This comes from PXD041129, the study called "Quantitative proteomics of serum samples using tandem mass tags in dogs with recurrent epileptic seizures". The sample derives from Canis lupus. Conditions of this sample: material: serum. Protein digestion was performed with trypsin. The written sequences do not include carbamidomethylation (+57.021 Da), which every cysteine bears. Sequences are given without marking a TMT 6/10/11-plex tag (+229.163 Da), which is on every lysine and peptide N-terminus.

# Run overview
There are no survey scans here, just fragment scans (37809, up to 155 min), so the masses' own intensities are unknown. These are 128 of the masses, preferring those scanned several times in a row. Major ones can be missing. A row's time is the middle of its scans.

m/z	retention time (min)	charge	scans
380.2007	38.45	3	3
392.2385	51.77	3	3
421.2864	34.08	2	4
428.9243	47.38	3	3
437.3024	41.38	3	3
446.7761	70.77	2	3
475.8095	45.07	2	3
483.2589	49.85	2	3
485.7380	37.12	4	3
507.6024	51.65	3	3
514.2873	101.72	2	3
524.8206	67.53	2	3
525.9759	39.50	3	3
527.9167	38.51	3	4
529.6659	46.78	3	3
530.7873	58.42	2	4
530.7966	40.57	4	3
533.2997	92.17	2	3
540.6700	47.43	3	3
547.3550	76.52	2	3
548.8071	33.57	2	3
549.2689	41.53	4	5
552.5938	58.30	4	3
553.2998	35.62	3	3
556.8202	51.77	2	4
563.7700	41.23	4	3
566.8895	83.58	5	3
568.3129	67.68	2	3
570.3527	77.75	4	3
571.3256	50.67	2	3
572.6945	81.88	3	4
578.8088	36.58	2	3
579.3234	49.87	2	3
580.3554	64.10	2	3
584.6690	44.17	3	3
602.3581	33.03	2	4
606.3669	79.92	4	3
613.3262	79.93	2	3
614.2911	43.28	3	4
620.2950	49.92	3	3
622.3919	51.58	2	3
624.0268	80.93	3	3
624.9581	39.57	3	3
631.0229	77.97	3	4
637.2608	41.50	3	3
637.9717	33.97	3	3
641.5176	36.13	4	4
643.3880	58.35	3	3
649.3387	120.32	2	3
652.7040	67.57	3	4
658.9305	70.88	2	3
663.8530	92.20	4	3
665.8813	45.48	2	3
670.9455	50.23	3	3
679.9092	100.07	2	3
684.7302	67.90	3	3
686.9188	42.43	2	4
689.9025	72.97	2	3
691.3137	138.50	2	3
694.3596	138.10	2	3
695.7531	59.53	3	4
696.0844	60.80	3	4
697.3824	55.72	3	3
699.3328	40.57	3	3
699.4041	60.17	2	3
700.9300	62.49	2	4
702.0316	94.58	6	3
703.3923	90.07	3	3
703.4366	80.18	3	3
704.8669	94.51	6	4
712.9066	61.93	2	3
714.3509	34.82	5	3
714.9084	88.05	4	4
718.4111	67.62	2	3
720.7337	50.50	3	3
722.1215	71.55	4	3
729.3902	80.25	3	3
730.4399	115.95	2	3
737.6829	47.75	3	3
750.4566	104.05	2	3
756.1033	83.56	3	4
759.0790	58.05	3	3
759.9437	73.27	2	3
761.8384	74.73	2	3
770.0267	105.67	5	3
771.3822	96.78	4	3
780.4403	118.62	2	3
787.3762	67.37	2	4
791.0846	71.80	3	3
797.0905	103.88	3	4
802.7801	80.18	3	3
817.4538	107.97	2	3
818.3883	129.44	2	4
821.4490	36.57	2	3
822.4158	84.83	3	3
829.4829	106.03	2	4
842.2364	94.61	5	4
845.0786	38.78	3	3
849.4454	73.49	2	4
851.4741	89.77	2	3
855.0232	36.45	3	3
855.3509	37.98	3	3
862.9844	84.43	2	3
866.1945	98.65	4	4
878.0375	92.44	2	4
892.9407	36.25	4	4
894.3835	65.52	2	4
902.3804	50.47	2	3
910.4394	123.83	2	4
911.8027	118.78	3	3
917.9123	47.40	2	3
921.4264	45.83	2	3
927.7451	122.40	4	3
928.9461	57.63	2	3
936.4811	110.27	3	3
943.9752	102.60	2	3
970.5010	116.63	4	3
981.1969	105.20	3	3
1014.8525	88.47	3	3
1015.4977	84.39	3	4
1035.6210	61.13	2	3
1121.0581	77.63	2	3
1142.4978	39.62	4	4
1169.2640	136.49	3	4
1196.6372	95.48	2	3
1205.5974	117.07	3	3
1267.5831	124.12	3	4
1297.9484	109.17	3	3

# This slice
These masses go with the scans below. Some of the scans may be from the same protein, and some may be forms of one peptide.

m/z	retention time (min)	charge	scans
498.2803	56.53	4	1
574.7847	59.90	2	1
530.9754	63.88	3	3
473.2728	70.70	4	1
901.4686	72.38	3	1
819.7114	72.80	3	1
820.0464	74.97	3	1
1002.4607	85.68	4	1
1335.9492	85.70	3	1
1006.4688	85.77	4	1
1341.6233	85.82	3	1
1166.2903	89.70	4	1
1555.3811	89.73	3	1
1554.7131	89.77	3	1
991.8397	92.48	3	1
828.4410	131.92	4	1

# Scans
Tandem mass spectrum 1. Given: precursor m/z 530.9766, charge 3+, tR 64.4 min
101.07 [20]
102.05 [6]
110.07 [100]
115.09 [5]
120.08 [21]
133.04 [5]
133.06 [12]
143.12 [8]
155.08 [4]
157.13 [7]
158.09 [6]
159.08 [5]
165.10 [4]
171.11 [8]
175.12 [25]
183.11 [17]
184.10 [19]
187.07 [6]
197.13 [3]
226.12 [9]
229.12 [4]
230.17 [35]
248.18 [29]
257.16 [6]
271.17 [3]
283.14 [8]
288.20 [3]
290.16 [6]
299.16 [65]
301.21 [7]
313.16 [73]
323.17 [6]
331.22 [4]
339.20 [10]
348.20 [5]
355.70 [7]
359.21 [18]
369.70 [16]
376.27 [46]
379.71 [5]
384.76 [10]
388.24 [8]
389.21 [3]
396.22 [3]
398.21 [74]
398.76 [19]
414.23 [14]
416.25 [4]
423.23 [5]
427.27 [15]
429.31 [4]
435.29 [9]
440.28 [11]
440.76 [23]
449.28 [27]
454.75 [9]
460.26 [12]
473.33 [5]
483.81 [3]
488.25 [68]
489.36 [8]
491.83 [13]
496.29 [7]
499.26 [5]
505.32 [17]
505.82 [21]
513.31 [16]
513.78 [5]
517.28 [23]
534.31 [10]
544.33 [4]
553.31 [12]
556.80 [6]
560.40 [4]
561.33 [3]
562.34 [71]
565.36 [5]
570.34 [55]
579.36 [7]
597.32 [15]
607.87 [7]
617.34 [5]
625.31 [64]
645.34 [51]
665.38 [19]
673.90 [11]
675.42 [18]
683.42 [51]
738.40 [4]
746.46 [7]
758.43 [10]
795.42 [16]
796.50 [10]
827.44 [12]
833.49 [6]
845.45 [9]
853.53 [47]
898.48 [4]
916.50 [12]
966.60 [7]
Fragment ions:
175.12 → y1
288.20 → y2
257.16 → y4++
570.34 → y5
683.42 → y6
796.50 → y7
398.76 → y7++
853.53 → y8
427.27 → y8++
483.81 → y9++
359.21 → b1
488.25 → b2
625.31 → b3
313.16 → b3++
738.40 → b4
369.70 → b4++
795.42 → b5
398.21 → b5++
454.75 → b6++
158.09 → y1-NH3
271.17 → y2-NH3
496.29 → y4-NH3
553.31 → y5-NH3
389.21 → b5-H2O++
331.22 → a1
460.26 → a2
597.32 → a3
143.12 → internal LG-CO
155.08 → internal GP
171.11 → internal LG
226.12 → internal PQ
283.14 → internal GPQ
396.22 → internal LGPQ
101.07 → imm(Q)
102.05 → imm(E)
110.07 → imm(H)
230.17 → intact tag
Interpretation: EEHLGILGPQLR 99%
From: Ceruloplasmin (A0A8C0MN86)
Likely also present: ASEQLSALGEK (3+), giving y1 376.27, b2 388.24, y2 505.32, b3 517.28, y3 562.34, b4 645.34, y4 675.42, y5 746.46, b5 758.43, y6 833.49, b6 845.45, b7 916.50

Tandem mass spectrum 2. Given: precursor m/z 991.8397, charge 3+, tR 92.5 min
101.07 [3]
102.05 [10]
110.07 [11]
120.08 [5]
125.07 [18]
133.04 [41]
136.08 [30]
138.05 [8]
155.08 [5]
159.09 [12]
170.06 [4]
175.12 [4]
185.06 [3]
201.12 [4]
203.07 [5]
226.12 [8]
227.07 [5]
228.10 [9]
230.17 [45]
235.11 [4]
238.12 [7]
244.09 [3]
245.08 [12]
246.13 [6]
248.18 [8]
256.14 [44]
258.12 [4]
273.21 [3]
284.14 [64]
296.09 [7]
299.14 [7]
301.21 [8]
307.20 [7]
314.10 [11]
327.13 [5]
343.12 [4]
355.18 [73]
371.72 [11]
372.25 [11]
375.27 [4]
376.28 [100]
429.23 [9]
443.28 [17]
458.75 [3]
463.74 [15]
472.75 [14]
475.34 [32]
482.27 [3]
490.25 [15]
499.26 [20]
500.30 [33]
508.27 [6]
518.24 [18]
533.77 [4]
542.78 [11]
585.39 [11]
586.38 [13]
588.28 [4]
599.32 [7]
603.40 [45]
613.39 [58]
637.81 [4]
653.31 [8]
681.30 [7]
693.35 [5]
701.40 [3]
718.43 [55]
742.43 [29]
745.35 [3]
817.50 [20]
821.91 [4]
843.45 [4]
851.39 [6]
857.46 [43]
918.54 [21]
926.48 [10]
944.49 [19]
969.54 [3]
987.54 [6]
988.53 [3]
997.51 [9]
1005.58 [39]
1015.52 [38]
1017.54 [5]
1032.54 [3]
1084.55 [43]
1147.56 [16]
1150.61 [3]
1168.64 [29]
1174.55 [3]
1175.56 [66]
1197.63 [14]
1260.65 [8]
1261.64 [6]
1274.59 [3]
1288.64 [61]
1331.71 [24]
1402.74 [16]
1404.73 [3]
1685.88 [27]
Fragment ions:
376.28 → y1
475.34 → y2
603.40 → y3
718.43 → y4
817.50 → y5
918.54 → y6
1005.58 → y7
1168.64 → y8
1331.71 → y9
1402.74 → y10
1685.88 → y12
843.45 → y12++
301.21 → b1
372.25 → b2
443.28 → b3
500.30 → b4
613.39 → b5
742.43 → b6
857.46 → b7
944.49 → b8
1015.52 → b9
1175.56 → b10
1288.64 → b11
585.39 → y3-H2O
586.38 → y3-NH3
926.48 → b8-H2O
997.51 → b9-H2O
273.21 → a1
1147.56 → a10
1260.65 → a11
185.06 → internal DS-H2O
201.12 → internal TV
203.07 → internal DS
227.07 → internal ED-H2O
235.11 → internal AY
244.09 → internal DQ
245.08 → internal ED
256.14 → internal PW-CO
258.12 → internal WA
284.14 → internal PW
299.14 → internal YY-CO
327.13 → internal YY
355.18 → internal PWA
518.24 → internal PWAY
681.30 → internal PWAYY
101.07 → imm(Q)
102.05 → imm(E)
133.04 → imm(C(cam))
136.08 → imm(Y)
159.09 → imm(W)
230.17 → intact tag
Interpretation: AAAGIEDSACIPWAYYSTVDQVK 99%
From: Ceruloplasmin (A0A8C0MN86)

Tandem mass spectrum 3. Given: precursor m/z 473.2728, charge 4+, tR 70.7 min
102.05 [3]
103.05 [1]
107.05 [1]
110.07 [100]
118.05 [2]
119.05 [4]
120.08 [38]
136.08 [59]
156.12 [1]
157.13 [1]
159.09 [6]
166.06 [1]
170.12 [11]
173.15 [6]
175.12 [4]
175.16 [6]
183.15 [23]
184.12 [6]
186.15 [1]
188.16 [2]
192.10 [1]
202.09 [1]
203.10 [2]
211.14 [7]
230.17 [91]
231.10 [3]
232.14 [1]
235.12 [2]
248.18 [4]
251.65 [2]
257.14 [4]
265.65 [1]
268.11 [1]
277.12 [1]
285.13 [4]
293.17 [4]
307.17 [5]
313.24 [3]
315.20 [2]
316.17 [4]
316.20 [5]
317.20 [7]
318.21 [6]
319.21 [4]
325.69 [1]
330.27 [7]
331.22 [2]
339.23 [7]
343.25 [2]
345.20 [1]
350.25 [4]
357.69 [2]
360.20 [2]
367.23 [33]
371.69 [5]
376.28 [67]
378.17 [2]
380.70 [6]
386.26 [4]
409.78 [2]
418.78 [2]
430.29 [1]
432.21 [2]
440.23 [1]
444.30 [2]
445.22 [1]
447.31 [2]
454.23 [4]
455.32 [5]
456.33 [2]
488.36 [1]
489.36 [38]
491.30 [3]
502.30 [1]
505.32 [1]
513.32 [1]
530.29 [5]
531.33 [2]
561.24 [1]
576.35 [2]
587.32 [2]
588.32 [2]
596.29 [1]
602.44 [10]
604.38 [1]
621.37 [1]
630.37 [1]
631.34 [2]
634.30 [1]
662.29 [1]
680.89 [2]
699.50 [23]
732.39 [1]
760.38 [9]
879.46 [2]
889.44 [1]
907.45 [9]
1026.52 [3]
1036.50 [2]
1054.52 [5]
Fragment ions:
376.28 → y1
489.36 → y2
602.44 → y3
699.50 → y4
350.25 → y4++
418.78 → y5++
630.37 → y8++
680.89 → y9++
367.23 → b1
184.12 → b1++
530.29 → b2
265.65 → b2++
631.34 → b3
316.17 → b3++
760.38 → b4
380.70 → b4++
907.45 → b5
454.23 → b5++
1054.52 → b6
596.29 → b7++
621.37 → y8-H2O++
307.17 → b3-H2O++
371.69 → b4-H2O++
889.44 → b5-H2O
445.22 → b5-H2O++
1036.50 → b6-H2O
339.23 → a1
502.30 → a2
732.39 → a4
1026.52 → a6
183.15 → internal PI-CO
203.10 → internal TE-CO
211.14 → internal PI
231.10 → internal TE
235.12 → internal HP
257.14 → internal FH-CO
277.12 → internal EF
285.13 → internal FH
378.17 → internal TEF
432.21 → internal FFH
561.24 → internal EFFH
102.05 → imm(E)
110.07 → imm(H)
120.08 → imm(F)
136.08 → imm(Y)
230.17 → intact tag
Interpretation: HYTEFFHPILK 99%
From: Ceruloplasmin (A0A8C0MN86)

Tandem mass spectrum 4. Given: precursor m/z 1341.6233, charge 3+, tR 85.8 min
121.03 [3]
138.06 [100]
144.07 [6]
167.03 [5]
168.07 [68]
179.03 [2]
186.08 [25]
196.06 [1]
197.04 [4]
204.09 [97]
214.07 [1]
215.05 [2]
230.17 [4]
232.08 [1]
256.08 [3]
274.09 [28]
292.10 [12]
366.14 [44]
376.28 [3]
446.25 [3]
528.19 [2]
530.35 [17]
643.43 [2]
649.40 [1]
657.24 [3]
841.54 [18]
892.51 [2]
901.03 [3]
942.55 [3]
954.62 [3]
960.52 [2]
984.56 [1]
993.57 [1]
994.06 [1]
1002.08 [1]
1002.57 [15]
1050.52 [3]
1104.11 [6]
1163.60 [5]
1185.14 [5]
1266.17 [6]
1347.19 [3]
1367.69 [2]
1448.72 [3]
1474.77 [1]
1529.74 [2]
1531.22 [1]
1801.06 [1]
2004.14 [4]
Fragment ions:
376.28 → y1
530.35 → y3
643.43 → y4
841.54 → y6
954.62 → y7
446.25 → b2
960.52 → b7
138.06 → ox HexNAc fragment
144.07 → ox HexNAc fragment
168.07 → ox HexNAc-2H2O
186.08 → ox HexNAc-H2O
204.09 → ox HexNAc
274.09 → ox NeuAc-H2O
292.10 → ox NeuAc
366.14 → ox HexHexNAc
528.19 → ox Hex2HexNAc
657.24 → ox HexHexNAcNeuAc
901.03 → Y0++
1002.57 → Y1++
1104.11 → Y2++
1185.14 → Y3++
1266.17 → Y4++
1347.19 → Y5++
1801.06 → Y0
2004.14 → Y1
230.17 → intact tag
Interpretation: TDNSTVIPTLPGK carrying about 2222 Da of N-glycan of unsettled composition 90%
From: Ceruloplasmin (A0A8C0MN86)

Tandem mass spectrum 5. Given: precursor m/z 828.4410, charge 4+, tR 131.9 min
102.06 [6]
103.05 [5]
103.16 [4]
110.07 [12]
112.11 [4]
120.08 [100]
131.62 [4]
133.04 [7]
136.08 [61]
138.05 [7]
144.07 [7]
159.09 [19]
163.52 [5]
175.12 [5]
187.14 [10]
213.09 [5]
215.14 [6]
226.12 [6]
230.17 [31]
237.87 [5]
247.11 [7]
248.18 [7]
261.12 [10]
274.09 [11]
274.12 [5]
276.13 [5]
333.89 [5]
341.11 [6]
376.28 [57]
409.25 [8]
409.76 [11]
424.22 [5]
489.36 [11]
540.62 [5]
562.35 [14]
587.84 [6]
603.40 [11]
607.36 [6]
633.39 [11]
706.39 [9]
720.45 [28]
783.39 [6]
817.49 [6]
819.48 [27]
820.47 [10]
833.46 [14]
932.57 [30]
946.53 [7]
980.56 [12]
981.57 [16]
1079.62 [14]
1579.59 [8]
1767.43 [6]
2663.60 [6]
Fragment ions:
376.28 → y1
489.36 → y2
603.40 → y3
833.46 → y5
946.53 → y6
706.39 → b4
819.48 → b5
932.57 → b6
1079.62 → b7
274.12 → internal SW
102.06 → imm(E)
120.08 → imm(F)
136.08 → imm(Y)
159.09 → imm(W)
230.17 → intact tag
Interpretation: LEFSLLFLVFDENESWYIDDNIK with an M+3 precursor 85% or anything else 15%
From: Ceruloplasmin (A0A8C0MN86)

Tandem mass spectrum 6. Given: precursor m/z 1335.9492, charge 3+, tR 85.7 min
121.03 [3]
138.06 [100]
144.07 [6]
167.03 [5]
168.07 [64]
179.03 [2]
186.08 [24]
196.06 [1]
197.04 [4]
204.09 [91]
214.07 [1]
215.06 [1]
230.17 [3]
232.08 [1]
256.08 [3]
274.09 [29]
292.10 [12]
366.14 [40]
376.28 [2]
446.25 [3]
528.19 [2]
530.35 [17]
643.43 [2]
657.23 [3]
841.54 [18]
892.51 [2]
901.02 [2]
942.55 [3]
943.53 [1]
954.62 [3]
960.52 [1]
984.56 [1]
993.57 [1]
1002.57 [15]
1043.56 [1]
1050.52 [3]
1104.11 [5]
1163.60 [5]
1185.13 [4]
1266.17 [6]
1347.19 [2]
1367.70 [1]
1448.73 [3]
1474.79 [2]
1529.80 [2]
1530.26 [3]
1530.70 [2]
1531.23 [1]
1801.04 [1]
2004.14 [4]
Fragment ions:
376.28 → y1
530.35 → y3
643.43 → y4
841.54 → y6
954.62 → y7
446.25 → b2
960.52 → b7
138.06 → ox HexNAc fragment
144.07 → ox HexNAc fragment
168.07 → ox HexNAc-2H2O
186.08 → ox HexNAc-H2O
204.09 → ox HexNAc
274.09 → ox NeuAc-H2O
292.10 → ox NeuAc
366.14 → ox HexHexNAc
528.19 → ox Hex2HexNAc
657.23 → ox HexHexNAcNeuAc
901.02 → Y0++
1002.57 → Y1++
1104.11 → Y2++
1185.13 → Y3++
1266.17 → Y4++
1347.19 → Y5++
1801.04 → Y0
2004.14 → Y1
230.17 → intact tag
Interpretation: TDN[Glycan:HexNAc4Hex5NeuAc2]STVIPTLPGK 90%
From: Ceruloplasmin (A0A8C0MN86)

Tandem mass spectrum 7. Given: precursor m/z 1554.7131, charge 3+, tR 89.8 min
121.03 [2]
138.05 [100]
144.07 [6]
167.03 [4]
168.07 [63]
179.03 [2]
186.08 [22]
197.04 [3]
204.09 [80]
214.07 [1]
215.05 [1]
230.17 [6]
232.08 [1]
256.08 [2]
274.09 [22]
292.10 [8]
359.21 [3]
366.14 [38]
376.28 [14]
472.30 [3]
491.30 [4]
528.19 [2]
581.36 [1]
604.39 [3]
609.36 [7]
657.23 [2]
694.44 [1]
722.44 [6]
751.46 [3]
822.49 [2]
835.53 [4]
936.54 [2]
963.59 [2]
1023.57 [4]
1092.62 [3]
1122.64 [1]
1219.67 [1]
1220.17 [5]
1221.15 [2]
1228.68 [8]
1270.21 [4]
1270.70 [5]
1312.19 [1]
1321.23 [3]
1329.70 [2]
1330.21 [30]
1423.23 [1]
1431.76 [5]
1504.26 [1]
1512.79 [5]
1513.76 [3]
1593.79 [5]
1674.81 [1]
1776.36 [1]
Fragment ions:
376.28 → y1
491.30 → y2
604.39 → y3
751.46 → y4
822.49 → y5
936.54 → y6
1023.57 → y7
1122.64 → y8
359.21 → b1
472.30 → b2
609.36 → b3
722.44 → b4
835.53 → b5
963.59 → b6
1092.62 → b7
581.36 → a3
138.05 → ox HexNAc fragment
144.07 → ox HexNAc fragment
168.07 → ox HexNAc-2H2O
186.08 → ox HexNAc-H2O
204.09 → ox HexNAc
274.09 → ox NeuAc-H2O
292.10 → ox NeuAc
366.14 → ox HexHexNAc
528.19 → ox Hex2HexNAc
657.23 → ox HexHexNAcNeuAc
1228.68 → Y0++
1431.76 → Y2++
1512.79 → Y3++
230.17 → intact tag
Interpretation: ELHLLQEQN[Glycan:HexNAc4Hex5NeuAc2]VSNAFLDK with an M+1 precursor 90%
From: Ceruloplasmin (A0A8C0MN86)

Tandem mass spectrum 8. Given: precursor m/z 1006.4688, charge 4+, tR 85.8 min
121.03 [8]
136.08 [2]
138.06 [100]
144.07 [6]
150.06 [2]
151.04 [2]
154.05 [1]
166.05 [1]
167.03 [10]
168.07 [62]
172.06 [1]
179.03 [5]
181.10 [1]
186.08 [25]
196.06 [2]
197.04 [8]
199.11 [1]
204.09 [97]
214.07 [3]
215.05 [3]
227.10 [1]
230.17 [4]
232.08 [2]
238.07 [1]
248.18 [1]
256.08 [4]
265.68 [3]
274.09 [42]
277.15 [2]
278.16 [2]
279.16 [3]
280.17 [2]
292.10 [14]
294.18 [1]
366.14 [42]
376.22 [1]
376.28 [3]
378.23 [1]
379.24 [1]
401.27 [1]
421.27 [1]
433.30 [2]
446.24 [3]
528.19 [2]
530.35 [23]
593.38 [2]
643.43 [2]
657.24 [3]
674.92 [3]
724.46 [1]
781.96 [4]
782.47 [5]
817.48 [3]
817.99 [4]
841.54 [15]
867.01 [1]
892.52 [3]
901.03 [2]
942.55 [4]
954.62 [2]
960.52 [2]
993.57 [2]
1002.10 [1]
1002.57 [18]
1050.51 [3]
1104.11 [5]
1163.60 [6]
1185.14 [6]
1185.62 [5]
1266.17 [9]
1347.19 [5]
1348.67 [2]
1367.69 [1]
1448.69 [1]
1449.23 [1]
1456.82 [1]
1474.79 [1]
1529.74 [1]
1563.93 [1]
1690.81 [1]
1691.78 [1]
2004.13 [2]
Fragment ions:
376.28 → y1
433.30 → y2
530.35 → y3
265.68 → y3++
643.43 → y4
841.54 → y6
421.27 → y6++
954.62 → y7
446.24 → b2
960.52 → b7
138.06 → ox HexNAc fragment
144.07 → ox HexNAc fragment
168.07 → ox HexNAc-2H2O
186.08 → ox HexNAc-H2O
204.09 → ox HexNAc
274.09 → ox NeuAc-H2O
292.10 → ox NeuAc
366.14 → ox HexHexNAc
528.19 → ox Hex2HexNAc
657.24 → ox HexHexNAcNeuAc
901.03 → Y0++
1002.57 → Y1++
1104.11 → Y2++
1185.14 → Y3++
1266.17 → Y4++
1347.19 → Y5++
2004.13 → Y1
181.10 → internal PT-H2O
199.11 → internal PT
230.17 → intact tag
Interpretation: TDNSTVIPTLPGK with an N-glycan of about 2222 Da, composition not settled 90%
From: Ceruloplasmin (A0A8C0MN86)

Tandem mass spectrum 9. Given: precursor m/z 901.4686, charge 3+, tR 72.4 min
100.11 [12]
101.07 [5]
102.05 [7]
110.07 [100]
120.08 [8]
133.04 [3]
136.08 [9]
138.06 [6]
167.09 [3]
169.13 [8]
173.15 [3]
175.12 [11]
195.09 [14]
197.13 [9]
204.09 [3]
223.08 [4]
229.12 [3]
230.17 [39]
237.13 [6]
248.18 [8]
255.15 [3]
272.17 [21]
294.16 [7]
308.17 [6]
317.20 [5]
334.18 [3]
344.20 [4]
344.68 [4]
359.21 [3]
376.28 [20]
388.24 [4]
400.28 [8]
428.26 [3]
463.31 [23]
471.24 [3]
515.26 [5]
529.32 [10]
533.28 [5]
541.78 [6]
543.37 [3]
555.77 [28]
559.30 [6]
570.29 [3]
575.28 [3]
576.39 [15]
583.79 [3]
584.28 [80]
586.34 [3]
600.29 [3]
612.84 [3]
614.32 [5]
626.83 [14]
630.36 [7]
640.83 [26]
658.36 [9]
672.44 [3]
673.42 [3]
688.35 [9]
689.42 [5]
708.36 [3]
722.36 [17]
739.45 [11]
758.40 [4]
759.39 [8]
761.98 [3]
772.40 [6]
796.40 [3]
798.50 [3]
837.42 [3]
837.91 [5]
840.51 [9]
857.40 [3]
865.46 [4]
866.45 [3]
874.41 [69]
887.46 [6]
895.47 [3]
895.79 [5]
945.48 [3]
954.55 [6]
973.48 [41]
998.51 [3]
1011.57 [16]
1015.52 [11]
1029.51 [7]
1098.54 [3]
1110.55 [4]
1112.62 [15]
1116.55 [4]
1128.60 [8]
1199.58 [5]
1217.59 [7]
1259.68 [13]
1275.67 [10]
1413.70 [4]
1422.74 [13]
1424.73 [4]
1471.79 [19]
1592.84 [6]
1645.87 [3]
Fragment ions:
376.28 → y1
463.31 → y2
576.39 → y3
739.45 → y4
840.51 → y5
954.55 → y6
1011.57 → y7
1112.62 → y8
1259.68 → y9
1422.74 → y10
1592.84 → y12
865.46 → y13++
317.20 → b1
388.24 → b2
559.30 → b4
688.35 → b5
874.41 → b7
973.48 → b8
555.77 → b9++
584.28 → b10++
640.83 → b11++
722.36 → b12++
575.28 → b10-H2O++
837.91 → b14-NH3++
945.48 → a8
895.79 → p-NH3+++
167.09 → internal HG-CO
195.09 → internal HG
237.13 → internal VH
294.16 → internal VHG
308.17 → internal HGI
334.18 → internal GIY
471.24 → internal HGIY
102.05 → imm(E)
110.07 → imm(H)
120.08 → imm(F)
136.08 → imm(Y)
230.17 → intact tag
Interpretation: SAGNEADVHGIYFTGNTYLSK 99%
From: Ceruloplasmin (A0A8C0MN86)

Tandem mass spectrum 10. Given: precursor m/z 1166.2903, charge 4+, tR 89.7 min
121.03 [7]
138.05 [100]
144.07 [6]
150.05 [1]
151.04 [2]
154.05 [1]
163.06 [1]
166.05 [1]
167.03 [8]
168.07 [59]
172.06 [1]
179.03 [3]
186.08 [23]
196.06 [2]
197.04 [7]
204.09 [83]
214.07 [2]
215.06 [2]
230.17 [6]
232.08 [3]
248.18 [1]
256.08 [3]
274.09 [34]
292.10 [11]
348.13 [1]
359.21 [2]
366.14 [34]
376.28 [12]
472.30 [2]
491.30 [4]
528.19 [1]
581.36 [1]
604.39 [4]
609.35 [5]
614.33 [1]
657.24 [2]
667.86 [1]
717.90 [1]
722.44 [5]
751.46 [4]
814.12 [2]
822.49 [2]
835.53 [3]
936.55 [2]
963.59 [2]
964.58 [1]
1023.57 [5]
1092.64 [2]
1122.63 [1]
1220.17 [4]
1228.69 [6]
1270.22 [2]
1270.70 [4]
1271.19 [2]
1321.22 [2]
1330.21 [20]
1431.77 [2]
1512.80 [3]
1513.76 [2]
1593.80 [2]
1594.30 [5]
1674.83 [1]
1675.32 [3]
Fragment ions:
376.28 → y1
491.30 → y2
604.39 → y3
751.46 → y4
822.49 → y5
936.55 → y6
1023.57 → y7
1122.63 → y8
359.21 → b1
472.30 → b2
609.35 → b3
722.44 → b4
835.53 → b5
963.59 → b6
1092.64 → b7
667.86 → b9++
581.36 → a3
138.05 → ox HexNAc fragment
144.07 → ox HexNAc fragment
168.07 → ox HexNAc-2H2O
186.08 → ox HexNAc-H2O
204.09 → ox HexNAc
274.09 → ox NeuAc-H2O
292.10 → ox NeuAc
366.14 → ox HexHexNAc
528.19 → ox Hex2HexNAc
657.24 → ox HexHexNAcNeuAc
1228.69 → Y0++
1330.21 → Y1++
1431.77 → Y2++
1512.80 → Y3++
1593.80 → Y4++
1674.83 → Y5++
230.17 → intact tag
1594.30 → Y4++ M+1
1675.32 → Y5++ M+1
Interpretation: ELHLLQEQN[Glycan:HexNAc4Hex5NeuAc2]VSNAFLDK with an M+1 precursor 90%
From: Ceruloplasmin (A0A8C0MN86)

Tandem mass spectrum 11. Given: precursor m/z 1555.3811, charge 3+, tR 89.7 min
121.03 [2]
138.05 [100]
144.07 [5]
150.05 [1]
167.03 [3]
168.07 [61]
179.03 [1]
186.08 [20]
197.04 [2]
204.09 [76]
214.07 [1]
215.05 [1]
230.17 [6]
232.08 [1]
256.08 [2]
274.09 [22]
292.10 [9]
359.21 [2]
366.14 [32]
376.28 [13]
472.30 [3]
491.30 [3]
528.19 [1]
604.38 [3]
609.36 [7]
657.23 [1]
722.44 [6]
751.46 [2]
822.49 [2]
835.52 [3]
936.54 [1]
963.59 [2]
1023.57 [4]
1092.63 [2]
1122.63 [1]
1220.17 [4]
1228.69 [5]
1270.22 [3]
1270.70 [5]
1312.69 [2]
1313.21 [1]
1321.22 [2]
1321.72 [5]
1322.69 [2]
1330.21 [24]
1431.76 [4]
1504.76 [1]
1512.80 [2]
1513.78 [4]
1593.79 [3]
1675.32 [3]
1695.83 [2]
Fragment ions:
376.28 → y1
491.30 → y2
604.38 → y3
751.46 → y4
822.49 → y5
936.54 → y6
1023.57 → y7
1122.63 → y8
359.21 → b1
472.30 → b2
609.36 → b3
722.44 → b4
835.52 → b5
963.59 → b6
1092.63 → b7
138.05 → ox HexNAc fragment
144.07 → ox HexNAc fragment
168.07 → ox HexNAc-2H2O
186.08 → ox HexNAc-H2O
204.09 → ox HexNAc
274.09 → ox NeuAc-H2O
292.10 → ox NeuAc
366.14 → ox HexHexNAc
528.19 → ox Hex2HexNAc
657.23 → ox HexHexNAcNeuAc
1228.69 → Y0++
1431.76 → Y2++
230.17 → intact tag
Interpretation: ELHLLQEQNVSNAFLDK with an N-glycan of about 2206 Da, composition not settled, taking the precursor as the M+2 isotope peak 90%
From: Ceruloplasmin (A0A8C0MN86)

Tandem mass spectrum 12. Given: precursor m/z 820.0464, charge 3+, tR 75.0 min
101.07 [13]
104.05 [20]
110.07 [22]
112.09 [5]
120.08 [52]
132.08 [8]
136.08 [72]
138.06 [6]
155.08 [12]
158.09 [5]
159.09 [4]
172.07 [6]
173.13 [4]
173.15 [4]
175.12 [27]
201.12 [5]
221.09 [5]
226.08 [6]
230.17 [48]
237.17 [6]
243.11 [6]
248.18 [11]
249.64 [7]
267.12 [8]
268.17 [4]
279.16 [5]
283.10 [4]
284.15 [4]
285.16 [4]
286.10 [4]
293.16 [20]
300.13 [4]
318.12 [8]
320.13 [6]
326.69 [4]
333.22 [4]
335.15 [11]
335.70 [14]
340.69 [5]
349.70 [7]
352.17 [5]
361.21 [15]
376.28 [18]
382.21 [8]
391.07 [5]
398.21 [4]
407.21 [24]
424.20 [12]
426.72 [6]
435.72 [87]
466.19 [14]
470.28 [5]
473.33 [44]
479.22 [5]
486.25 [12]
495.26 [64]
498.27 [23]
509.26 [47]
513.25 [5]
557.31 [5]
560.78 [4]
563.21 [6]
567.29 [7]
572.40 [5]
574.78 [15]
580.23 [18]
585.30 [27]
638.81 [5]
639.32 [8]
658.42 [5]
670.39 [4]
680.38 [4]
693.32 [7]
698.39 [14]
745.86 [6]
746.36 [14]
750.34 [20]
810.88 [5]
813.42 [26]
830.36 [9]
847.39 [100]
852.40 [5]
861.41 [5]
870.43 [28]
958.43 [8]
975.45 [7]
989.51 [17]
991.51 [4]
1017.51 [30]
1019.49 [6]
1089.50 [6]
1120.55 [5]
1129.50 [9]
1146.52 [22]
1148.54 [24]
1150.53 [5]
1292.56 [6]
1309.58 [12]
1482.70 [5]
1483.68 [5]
Fragment ions:
175.12 → y1
335.15 → y2
466.19 → y3
580.23 → y4
693.32 → y5
750.34 → y6
847.39 → y7
424.20 → y7++
975.45 → y8
1089.50 → y9
1146.52 → y10
1309.58 → y11
361.21 → b1
498.27 → b2
249.64 → b2++
585.30 → b3
293.16 → b3++
698.39 → b4
349.70 → b4++
813.42 → b5
407.21 → b5++
870.43 → b6
435.72 → b6++
1017.51 → b7
509.26 → b7++
1148.54 → b8
574.78 → b8++
158.09 → y1-NH3
318.12 → y2-NH3
563.21 → y4-NH3
830.36 → y7-NH3
958.43 → y8-NH3
1292.56 → y11-NH3
567.29 → b3-H2O
284.15 → b3-H2O++
680.38 → b4-H2O
340.69 → b4-H2O++
398.21 → b5-H2O++
426.72 → b6-H2O++
333.22 → a1
470.28 → a2
557.31 → a3
670.39 → a4
989.51 → a7
1120.55 → a8
155.08 → internal PG
172.07 → internal GN
173.13 → internal SI-CO
201.12 → internal SI
221.09 → internal YG
243.11 → internal NQ
268.17 → internal PGL
285.16 → internal GLN
300.13 → internal GNQ
320.13 → internal N[Deamidated]GF
382.21 → internal PGLN
513.25 → internal PGLNM
101.07 → imm(Q)
104.05 → imm(M)
110.07 → imm(H)
112.09 → imm(R-NH3)
120.08 → imm(F)
136.08 → imm(Y)
230.17 → intact tag
Interpretation: MHSIN[Deamidated]GFMYGNQPGLNMCR with an M+1 precursor 90%
From: Ceruloplasmin (A0A8C0MN86)

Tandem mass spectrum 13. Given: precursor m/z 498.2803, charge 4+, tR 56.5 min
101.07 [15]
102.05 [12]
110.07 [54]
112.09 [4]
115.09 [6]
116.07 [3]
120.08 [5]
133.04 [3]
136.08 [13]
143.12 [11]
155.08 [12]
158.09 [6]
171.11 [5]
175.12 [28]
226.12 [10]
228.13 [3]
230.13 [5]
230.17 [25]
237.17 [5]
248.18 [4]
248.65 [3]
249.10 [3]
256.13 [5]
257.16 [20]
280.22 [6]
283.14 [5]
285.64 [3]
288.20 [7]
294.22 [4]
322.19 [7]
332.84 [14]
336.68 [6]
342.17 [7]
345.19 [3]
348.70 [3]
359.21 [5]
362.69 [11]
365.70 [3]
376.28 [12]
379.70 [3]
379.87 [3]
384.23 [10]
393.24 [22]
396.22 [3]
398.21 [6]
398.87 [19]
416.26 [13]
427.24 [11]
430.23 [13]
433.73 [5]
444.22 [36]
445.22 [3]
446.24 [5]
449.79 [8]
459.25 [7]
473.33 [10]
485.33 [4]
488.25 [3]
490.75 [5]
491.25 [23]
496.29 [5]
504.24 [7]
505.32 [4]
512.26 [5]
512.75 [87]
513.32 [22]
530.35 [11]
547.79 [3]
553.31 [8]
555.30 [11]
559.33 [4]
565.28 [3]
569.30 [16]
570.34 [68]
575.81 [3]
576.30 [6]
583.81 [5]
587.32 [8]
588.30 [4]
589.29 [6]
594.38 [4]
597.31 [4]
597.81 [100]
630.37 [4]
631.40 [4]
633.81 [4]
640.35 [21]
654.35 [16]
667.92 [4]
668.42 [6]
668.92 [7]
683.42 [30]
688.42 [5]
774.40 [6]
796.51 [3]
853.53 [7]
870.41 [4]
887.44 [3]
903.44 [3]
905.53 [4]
Against scan 1, this peptide measures about 399.18 Da heavier. The peaks in common include scan 1's b1, y1, y2, y4++, y5, y6, y7 and y8. Shifted by that mass, divided by the ion's charge: that scan's b2 to 887.44 (b5 here), b3++ to 512.75 (b6++ here), b4++ to 569.30 (b7++ here), b5++ to 597.81 (b8++ here), b6++ to 654.35 (b9++ here).
Fragment ions:
175.12 → y1
288.20 → y2
416.26 → y3
513.32 → y4
257.16 → y4++
570.34 → y5
683.42 → y6
796.51 → y7
853.53 → y8
359.21 → b1
379.70 → b4++
887.44 → b5
444.22 → b5++
512.75 → b6++
342.17 → b6+++
569.30 → b7++
379.87 → b7+++
597.81 → b8++
398.87 → b8+++
654.35 → b9++
158.09 → y1-NH3
496.29 → y4-NH3
248.65 → y4-NH3++
553.31 → y5-NH3
870.41 → b5-NH3
504.24 → b6-NH3++
589.29 → b8-NH3++
143.12 → internal LG-CO
155.08 → internal GP
171.11 → internal LG
226.12 → internal PQ
283.14 → internal GPQ
396.22 → internal LGPQ
101.07 → imm(Q)
102.05 → imm(E)
110.07 → imm(H)
112.09 → imm(R-NH3)
230.17 → intact tag
Interpretation: ENREEHLGILGPQLR 99%
From: Ceruloplasmin (A0A8C0MN86)

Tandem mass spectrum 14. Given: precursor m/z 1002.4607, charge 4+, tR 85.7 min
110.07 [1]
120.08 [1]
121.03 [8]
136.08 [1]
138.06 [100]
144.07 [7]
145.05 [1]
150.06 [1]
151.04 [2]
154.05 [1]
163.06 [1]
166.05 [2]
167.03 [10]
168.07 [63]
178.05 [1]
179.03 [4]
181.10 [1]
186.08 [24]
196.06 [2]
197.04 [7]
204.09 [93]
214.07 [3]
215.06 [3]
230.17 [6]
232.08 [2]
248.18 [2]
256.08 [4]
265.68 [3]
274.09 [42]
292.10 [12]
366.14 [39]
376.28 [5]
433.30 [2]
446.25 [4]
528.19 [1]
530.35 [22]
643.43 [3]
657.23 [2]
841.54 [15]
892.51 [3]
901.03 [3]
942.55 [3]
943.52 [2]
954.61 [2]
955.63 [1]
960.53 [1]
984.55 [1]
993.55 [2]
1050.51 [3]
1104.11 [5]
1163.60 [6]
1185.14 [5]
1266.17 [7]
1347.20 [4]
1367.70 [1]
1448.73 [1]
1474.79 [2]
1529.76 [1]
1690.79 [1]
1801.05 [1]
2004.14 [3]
Fragment ions:
376.28 → y1
433.30 → y2
530.35 → y3
265.68 → y3++
643.43 → y4
841.54 → y6
954.61 → y7
446.25 → b2
960.53 → b7
138.06 → ox HexNAc fragment
144.07 → ox HexNAc fragment
168.07 → ox HexNAc-2H2O
186.08 → ox HexNAc-H2O
204.09 → ox HexNAc
274.09 → ox NeuAc-H2O
292.10 → ox NeuAc
366.14 → ox HexHexNAc
528.19 → ox Hex2HexNAc
657.23 → ox HexHexNAcNeuAc
901.03 → Y0++
1104.11 → Y2++
1185.14 → Y3++
1266.17 → Y4++
1347.20 → Y5++
1801.05 → Y0
2004.14 → Y1
230.17 → intact tag
Interpretation: TDN[Glycan:HexNAc4Hex5NeuAc2]STVIPTLPGK with an M+1 precursor 90%
From: Ceruloplasmin (A0A8C0MN86)

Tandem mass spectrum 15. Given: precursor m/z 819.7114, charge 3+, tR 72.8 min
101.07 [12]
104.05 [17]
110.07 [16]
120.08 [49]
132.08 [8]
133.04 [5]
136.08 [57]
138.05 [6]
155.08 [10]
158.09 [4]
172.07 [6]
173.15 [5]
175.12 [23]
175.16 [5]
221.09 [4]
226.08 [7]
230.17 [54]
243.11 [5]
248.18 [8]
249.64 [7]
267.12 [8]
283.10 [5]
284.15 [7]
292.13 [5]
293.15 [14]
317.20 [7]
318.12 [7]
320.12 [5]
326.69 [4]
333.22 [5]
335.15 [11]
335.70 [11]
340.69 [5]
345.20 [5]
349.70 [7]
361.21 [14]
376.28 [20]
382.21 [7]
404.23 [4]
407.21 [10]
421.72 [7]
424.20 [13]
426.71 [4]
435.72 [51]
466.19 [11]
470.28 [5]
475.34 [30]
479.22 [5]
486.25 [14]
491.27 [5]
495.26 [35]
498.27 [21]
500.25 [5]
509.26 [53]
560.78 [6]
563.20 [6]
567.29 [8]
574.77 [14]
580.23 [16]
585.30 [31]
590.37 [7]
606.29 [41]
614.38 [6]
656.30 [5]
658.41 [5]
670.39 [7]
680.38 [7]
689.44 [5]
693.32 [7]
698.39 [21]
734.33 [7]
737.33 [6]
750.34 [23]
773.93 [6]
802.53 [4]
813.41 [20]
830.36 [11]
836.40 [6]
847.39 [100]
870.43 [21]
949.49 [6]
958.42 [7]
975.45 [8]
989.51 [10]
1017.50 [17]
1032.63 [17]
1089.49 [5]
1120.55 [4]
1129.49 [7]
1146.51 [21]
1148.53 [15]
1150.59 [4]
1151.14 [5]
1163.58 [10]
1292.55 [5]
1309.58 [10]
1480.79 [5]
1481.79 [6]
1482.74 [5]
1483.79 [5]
Fragment ions:
175.12 → y1
335.15 → y2
466.19 → y3
580.23 → y4
693.32 → y5
750.34 → y6
847.39 → y7
424.20 → y7++
975.45 → y8
1089.49 → y9
1146.51 → y10
1309.58 → y11
361.21 → b1
498.27 → b2
249.64 → b2++
585.30 → b3
293.15 → b3++
698.39 → b4
349.70 → b4++
813.41 → b5
407.21 → b5++
870.43 → b6
435.72 → b6++
1017.50 → b7
509.26 → b7++
1148.53 → b8
574.77 → b8++
656.30 → b9++
158.09 → y1-NH3
318.12 → y2-NH3
563.20 → y4-NH3
830.36 → y7-NH3
958.42 → y8-NH3
1129.49 → y10-NH3
1292.55 → y11-NH3
567.29 → b3-H2O
284.15 → b3-H2O++
680.38 → b4-H2O
340.69 → b4-H2O++
426.71 → b6-H2O++
500.25 → b7-H2O++
333.22 → a1
470.28 → a2
670.39 → a4
989.51 → a7
1120.55 → a8
155.08 → internal PG
172.07 → internal GN
221.09 → internal YG
243.11 → internal NQ
320.12 → internal N[Deamidated]GF
382.21 → internal PGLN
101.07 → imm(Q)
104.05 → imm(M)
110.07 → imm(H)
120.08 → imm(F)
133.04 → imm(C(cam))
136.08 → imm(Y)
230.17 → intact tag
Interpretation: MHSIN[Deamidated]GFMYGNQPGLNMCR 99%
From: Ceruloplasmin (A0A8C0MN86)

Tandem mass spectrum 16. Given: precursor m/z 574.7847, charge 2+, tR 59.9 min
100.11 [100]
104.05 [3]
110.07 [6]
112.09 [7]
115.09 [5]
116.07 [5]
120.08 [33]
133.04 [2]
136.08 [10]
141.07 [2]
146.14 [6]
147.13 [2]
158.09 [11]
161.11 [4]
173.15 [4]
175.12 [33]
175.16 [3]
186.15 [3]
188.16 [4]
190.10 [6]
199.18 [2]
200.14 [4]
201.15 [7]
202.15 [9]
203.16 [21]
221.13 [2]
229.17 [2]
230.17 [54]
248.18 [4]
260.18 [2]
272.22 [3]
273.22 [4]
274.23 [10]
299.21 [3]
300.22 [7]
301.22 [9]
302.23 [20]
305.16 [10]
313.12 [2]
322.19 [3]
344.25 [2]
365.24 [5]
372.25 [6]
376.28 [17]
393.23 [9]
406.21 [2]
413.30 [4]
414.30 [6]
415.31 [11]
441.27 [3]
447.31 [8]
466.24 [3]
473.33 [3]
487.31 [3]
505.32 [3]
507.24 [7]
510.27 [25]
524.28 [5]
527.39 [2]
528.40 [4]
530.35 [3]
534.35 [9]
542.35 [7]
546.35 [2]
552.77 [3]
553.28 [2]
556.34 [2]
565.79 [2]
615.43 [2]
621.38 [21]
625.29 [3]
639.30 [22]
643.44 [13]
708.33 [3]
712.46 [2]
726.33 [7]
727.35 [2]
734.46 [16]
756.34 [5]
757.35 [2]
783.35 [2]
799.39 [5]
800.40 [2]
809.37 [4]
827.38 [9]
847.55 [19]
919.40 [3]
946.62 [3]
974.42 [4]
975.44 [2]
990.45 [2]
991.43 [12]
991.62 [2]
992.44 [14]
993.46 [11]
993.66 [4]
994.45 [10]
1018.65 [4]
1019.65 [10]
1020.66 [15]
Fragment ions:
175.12 → y1
322.19 → y2
510.27 → y4
625.29 → y5
756.34 → y6
393.23 → b1
524.28 → b2
639.30 → b3
726.33 → b4
827.38 → b5
158.09 → y1-NH3
305.16 → y2-NH3
406.21 → y3-NH3
708.33 → b4-H2O
809.37 → b5-H2O
365.24 → a1
799.39 → a5
104.05 → imm(M)
112.09 → imm(R-NH3)
120.08 → imm(F)
136.08 → imm(Y)
230.17 → intact tag
Interpretation: YMDSTFR 99%
From: Ceruloplasmin (A0A8C0MN86)

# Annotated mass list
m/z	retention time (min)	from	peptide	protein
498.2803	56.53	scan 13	ENREEHLGILGPQLR	Ceruloplasmin (A0A8C0MN86)
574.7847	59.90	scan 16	YMDSTFR	Ceruloplasmin (A0A8C0MN86)
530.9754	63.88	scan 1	EEHLGILGPQLR	Ceruloplasmin (A0A8C0MN86)
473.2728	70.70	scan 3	HYTEFFHPILK	Ceruloplasmin (A0A8C0MN86)
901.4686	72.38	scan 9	SAGNEADVHGIYFTGNTYLSK	Ceruloplasmin (A0A8C0MN86)
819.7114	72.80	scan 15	MHSIN[Deamidated]GFMYGNQPGLNMCR	Ceruloplasmin (A0A8C0MN86)
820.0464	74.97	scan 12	MHSIN[Deamidated]GFMYGNQPGLNMCR with an M+1 precursor	Ceruloplasmin (A0A8C0MN86)
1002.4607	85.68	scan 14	TDN[Glycan:HexNAc4Hex5NeuAc2]STVIPTLPGK with an M+1 precursor	Ceruloplasmin (A0A8C0MN86)
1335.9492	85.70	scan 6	TDN[Glycan:HexNAc4Hex5NeuAc2]STVIPTLPGK	Ceruloplasmin (A0A8C0MN86)
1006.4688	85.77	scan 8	TDNSTVIPTLPGK, glycosylated (about 2222 Da of glycan, composition uncertain)	Ceruloplasmin (A0A8C0MN86)
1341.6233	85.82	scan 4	TDNSTVIPTLPGK plus an N-glycan near 2222 Da; its composition is open	Ceruloplasmin (A0A8C0MN86)
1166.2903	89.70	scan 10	ELHLLQEQN[Glycan:HexNAc4Hex5NeuAc2]VSNAFLDK with an M+1 precursor	Ceruloplasmin (A0A8C0MN86)
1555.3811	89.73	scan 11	ELHLLQEQNVSNAFLDK, glycosylated (about 2206 Da of glycan, composition uncertain), taking the precursor as the M+2 isotope peak	Ceruloplasmin (A0A8C0MN86)
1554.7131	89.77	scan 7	ELHLLQEQN[Glycan:HexNAc4Hex5NeuAc2]VSNAFLDK with an M+1 precursor	Ceruloplasmin (A0A8C0MN86)
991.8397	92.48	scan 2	AAAGIEDSACIPWAYYSTVDQVK	Ceruloplasmin (A0A8C0MN86)
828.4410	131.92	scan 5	LEFSLLFLVFDENESWYIDDNIK with an M+3 precursor	Ceruloplasmin (A0A8C0MN86)

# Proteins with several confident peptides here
- Scans 1, 2, 3, 4, 5, 6, 7, 8, 9, 10, 11, 12, 13, 14, 15 and 16: 10 peptides of Ceruloplasmin (A0A8C0MN86). These scans cover residues 620-638, 648-668, 754-770, 787-793, 799-813, 841-853, 865-887 and 903-936 of its 1065 residues.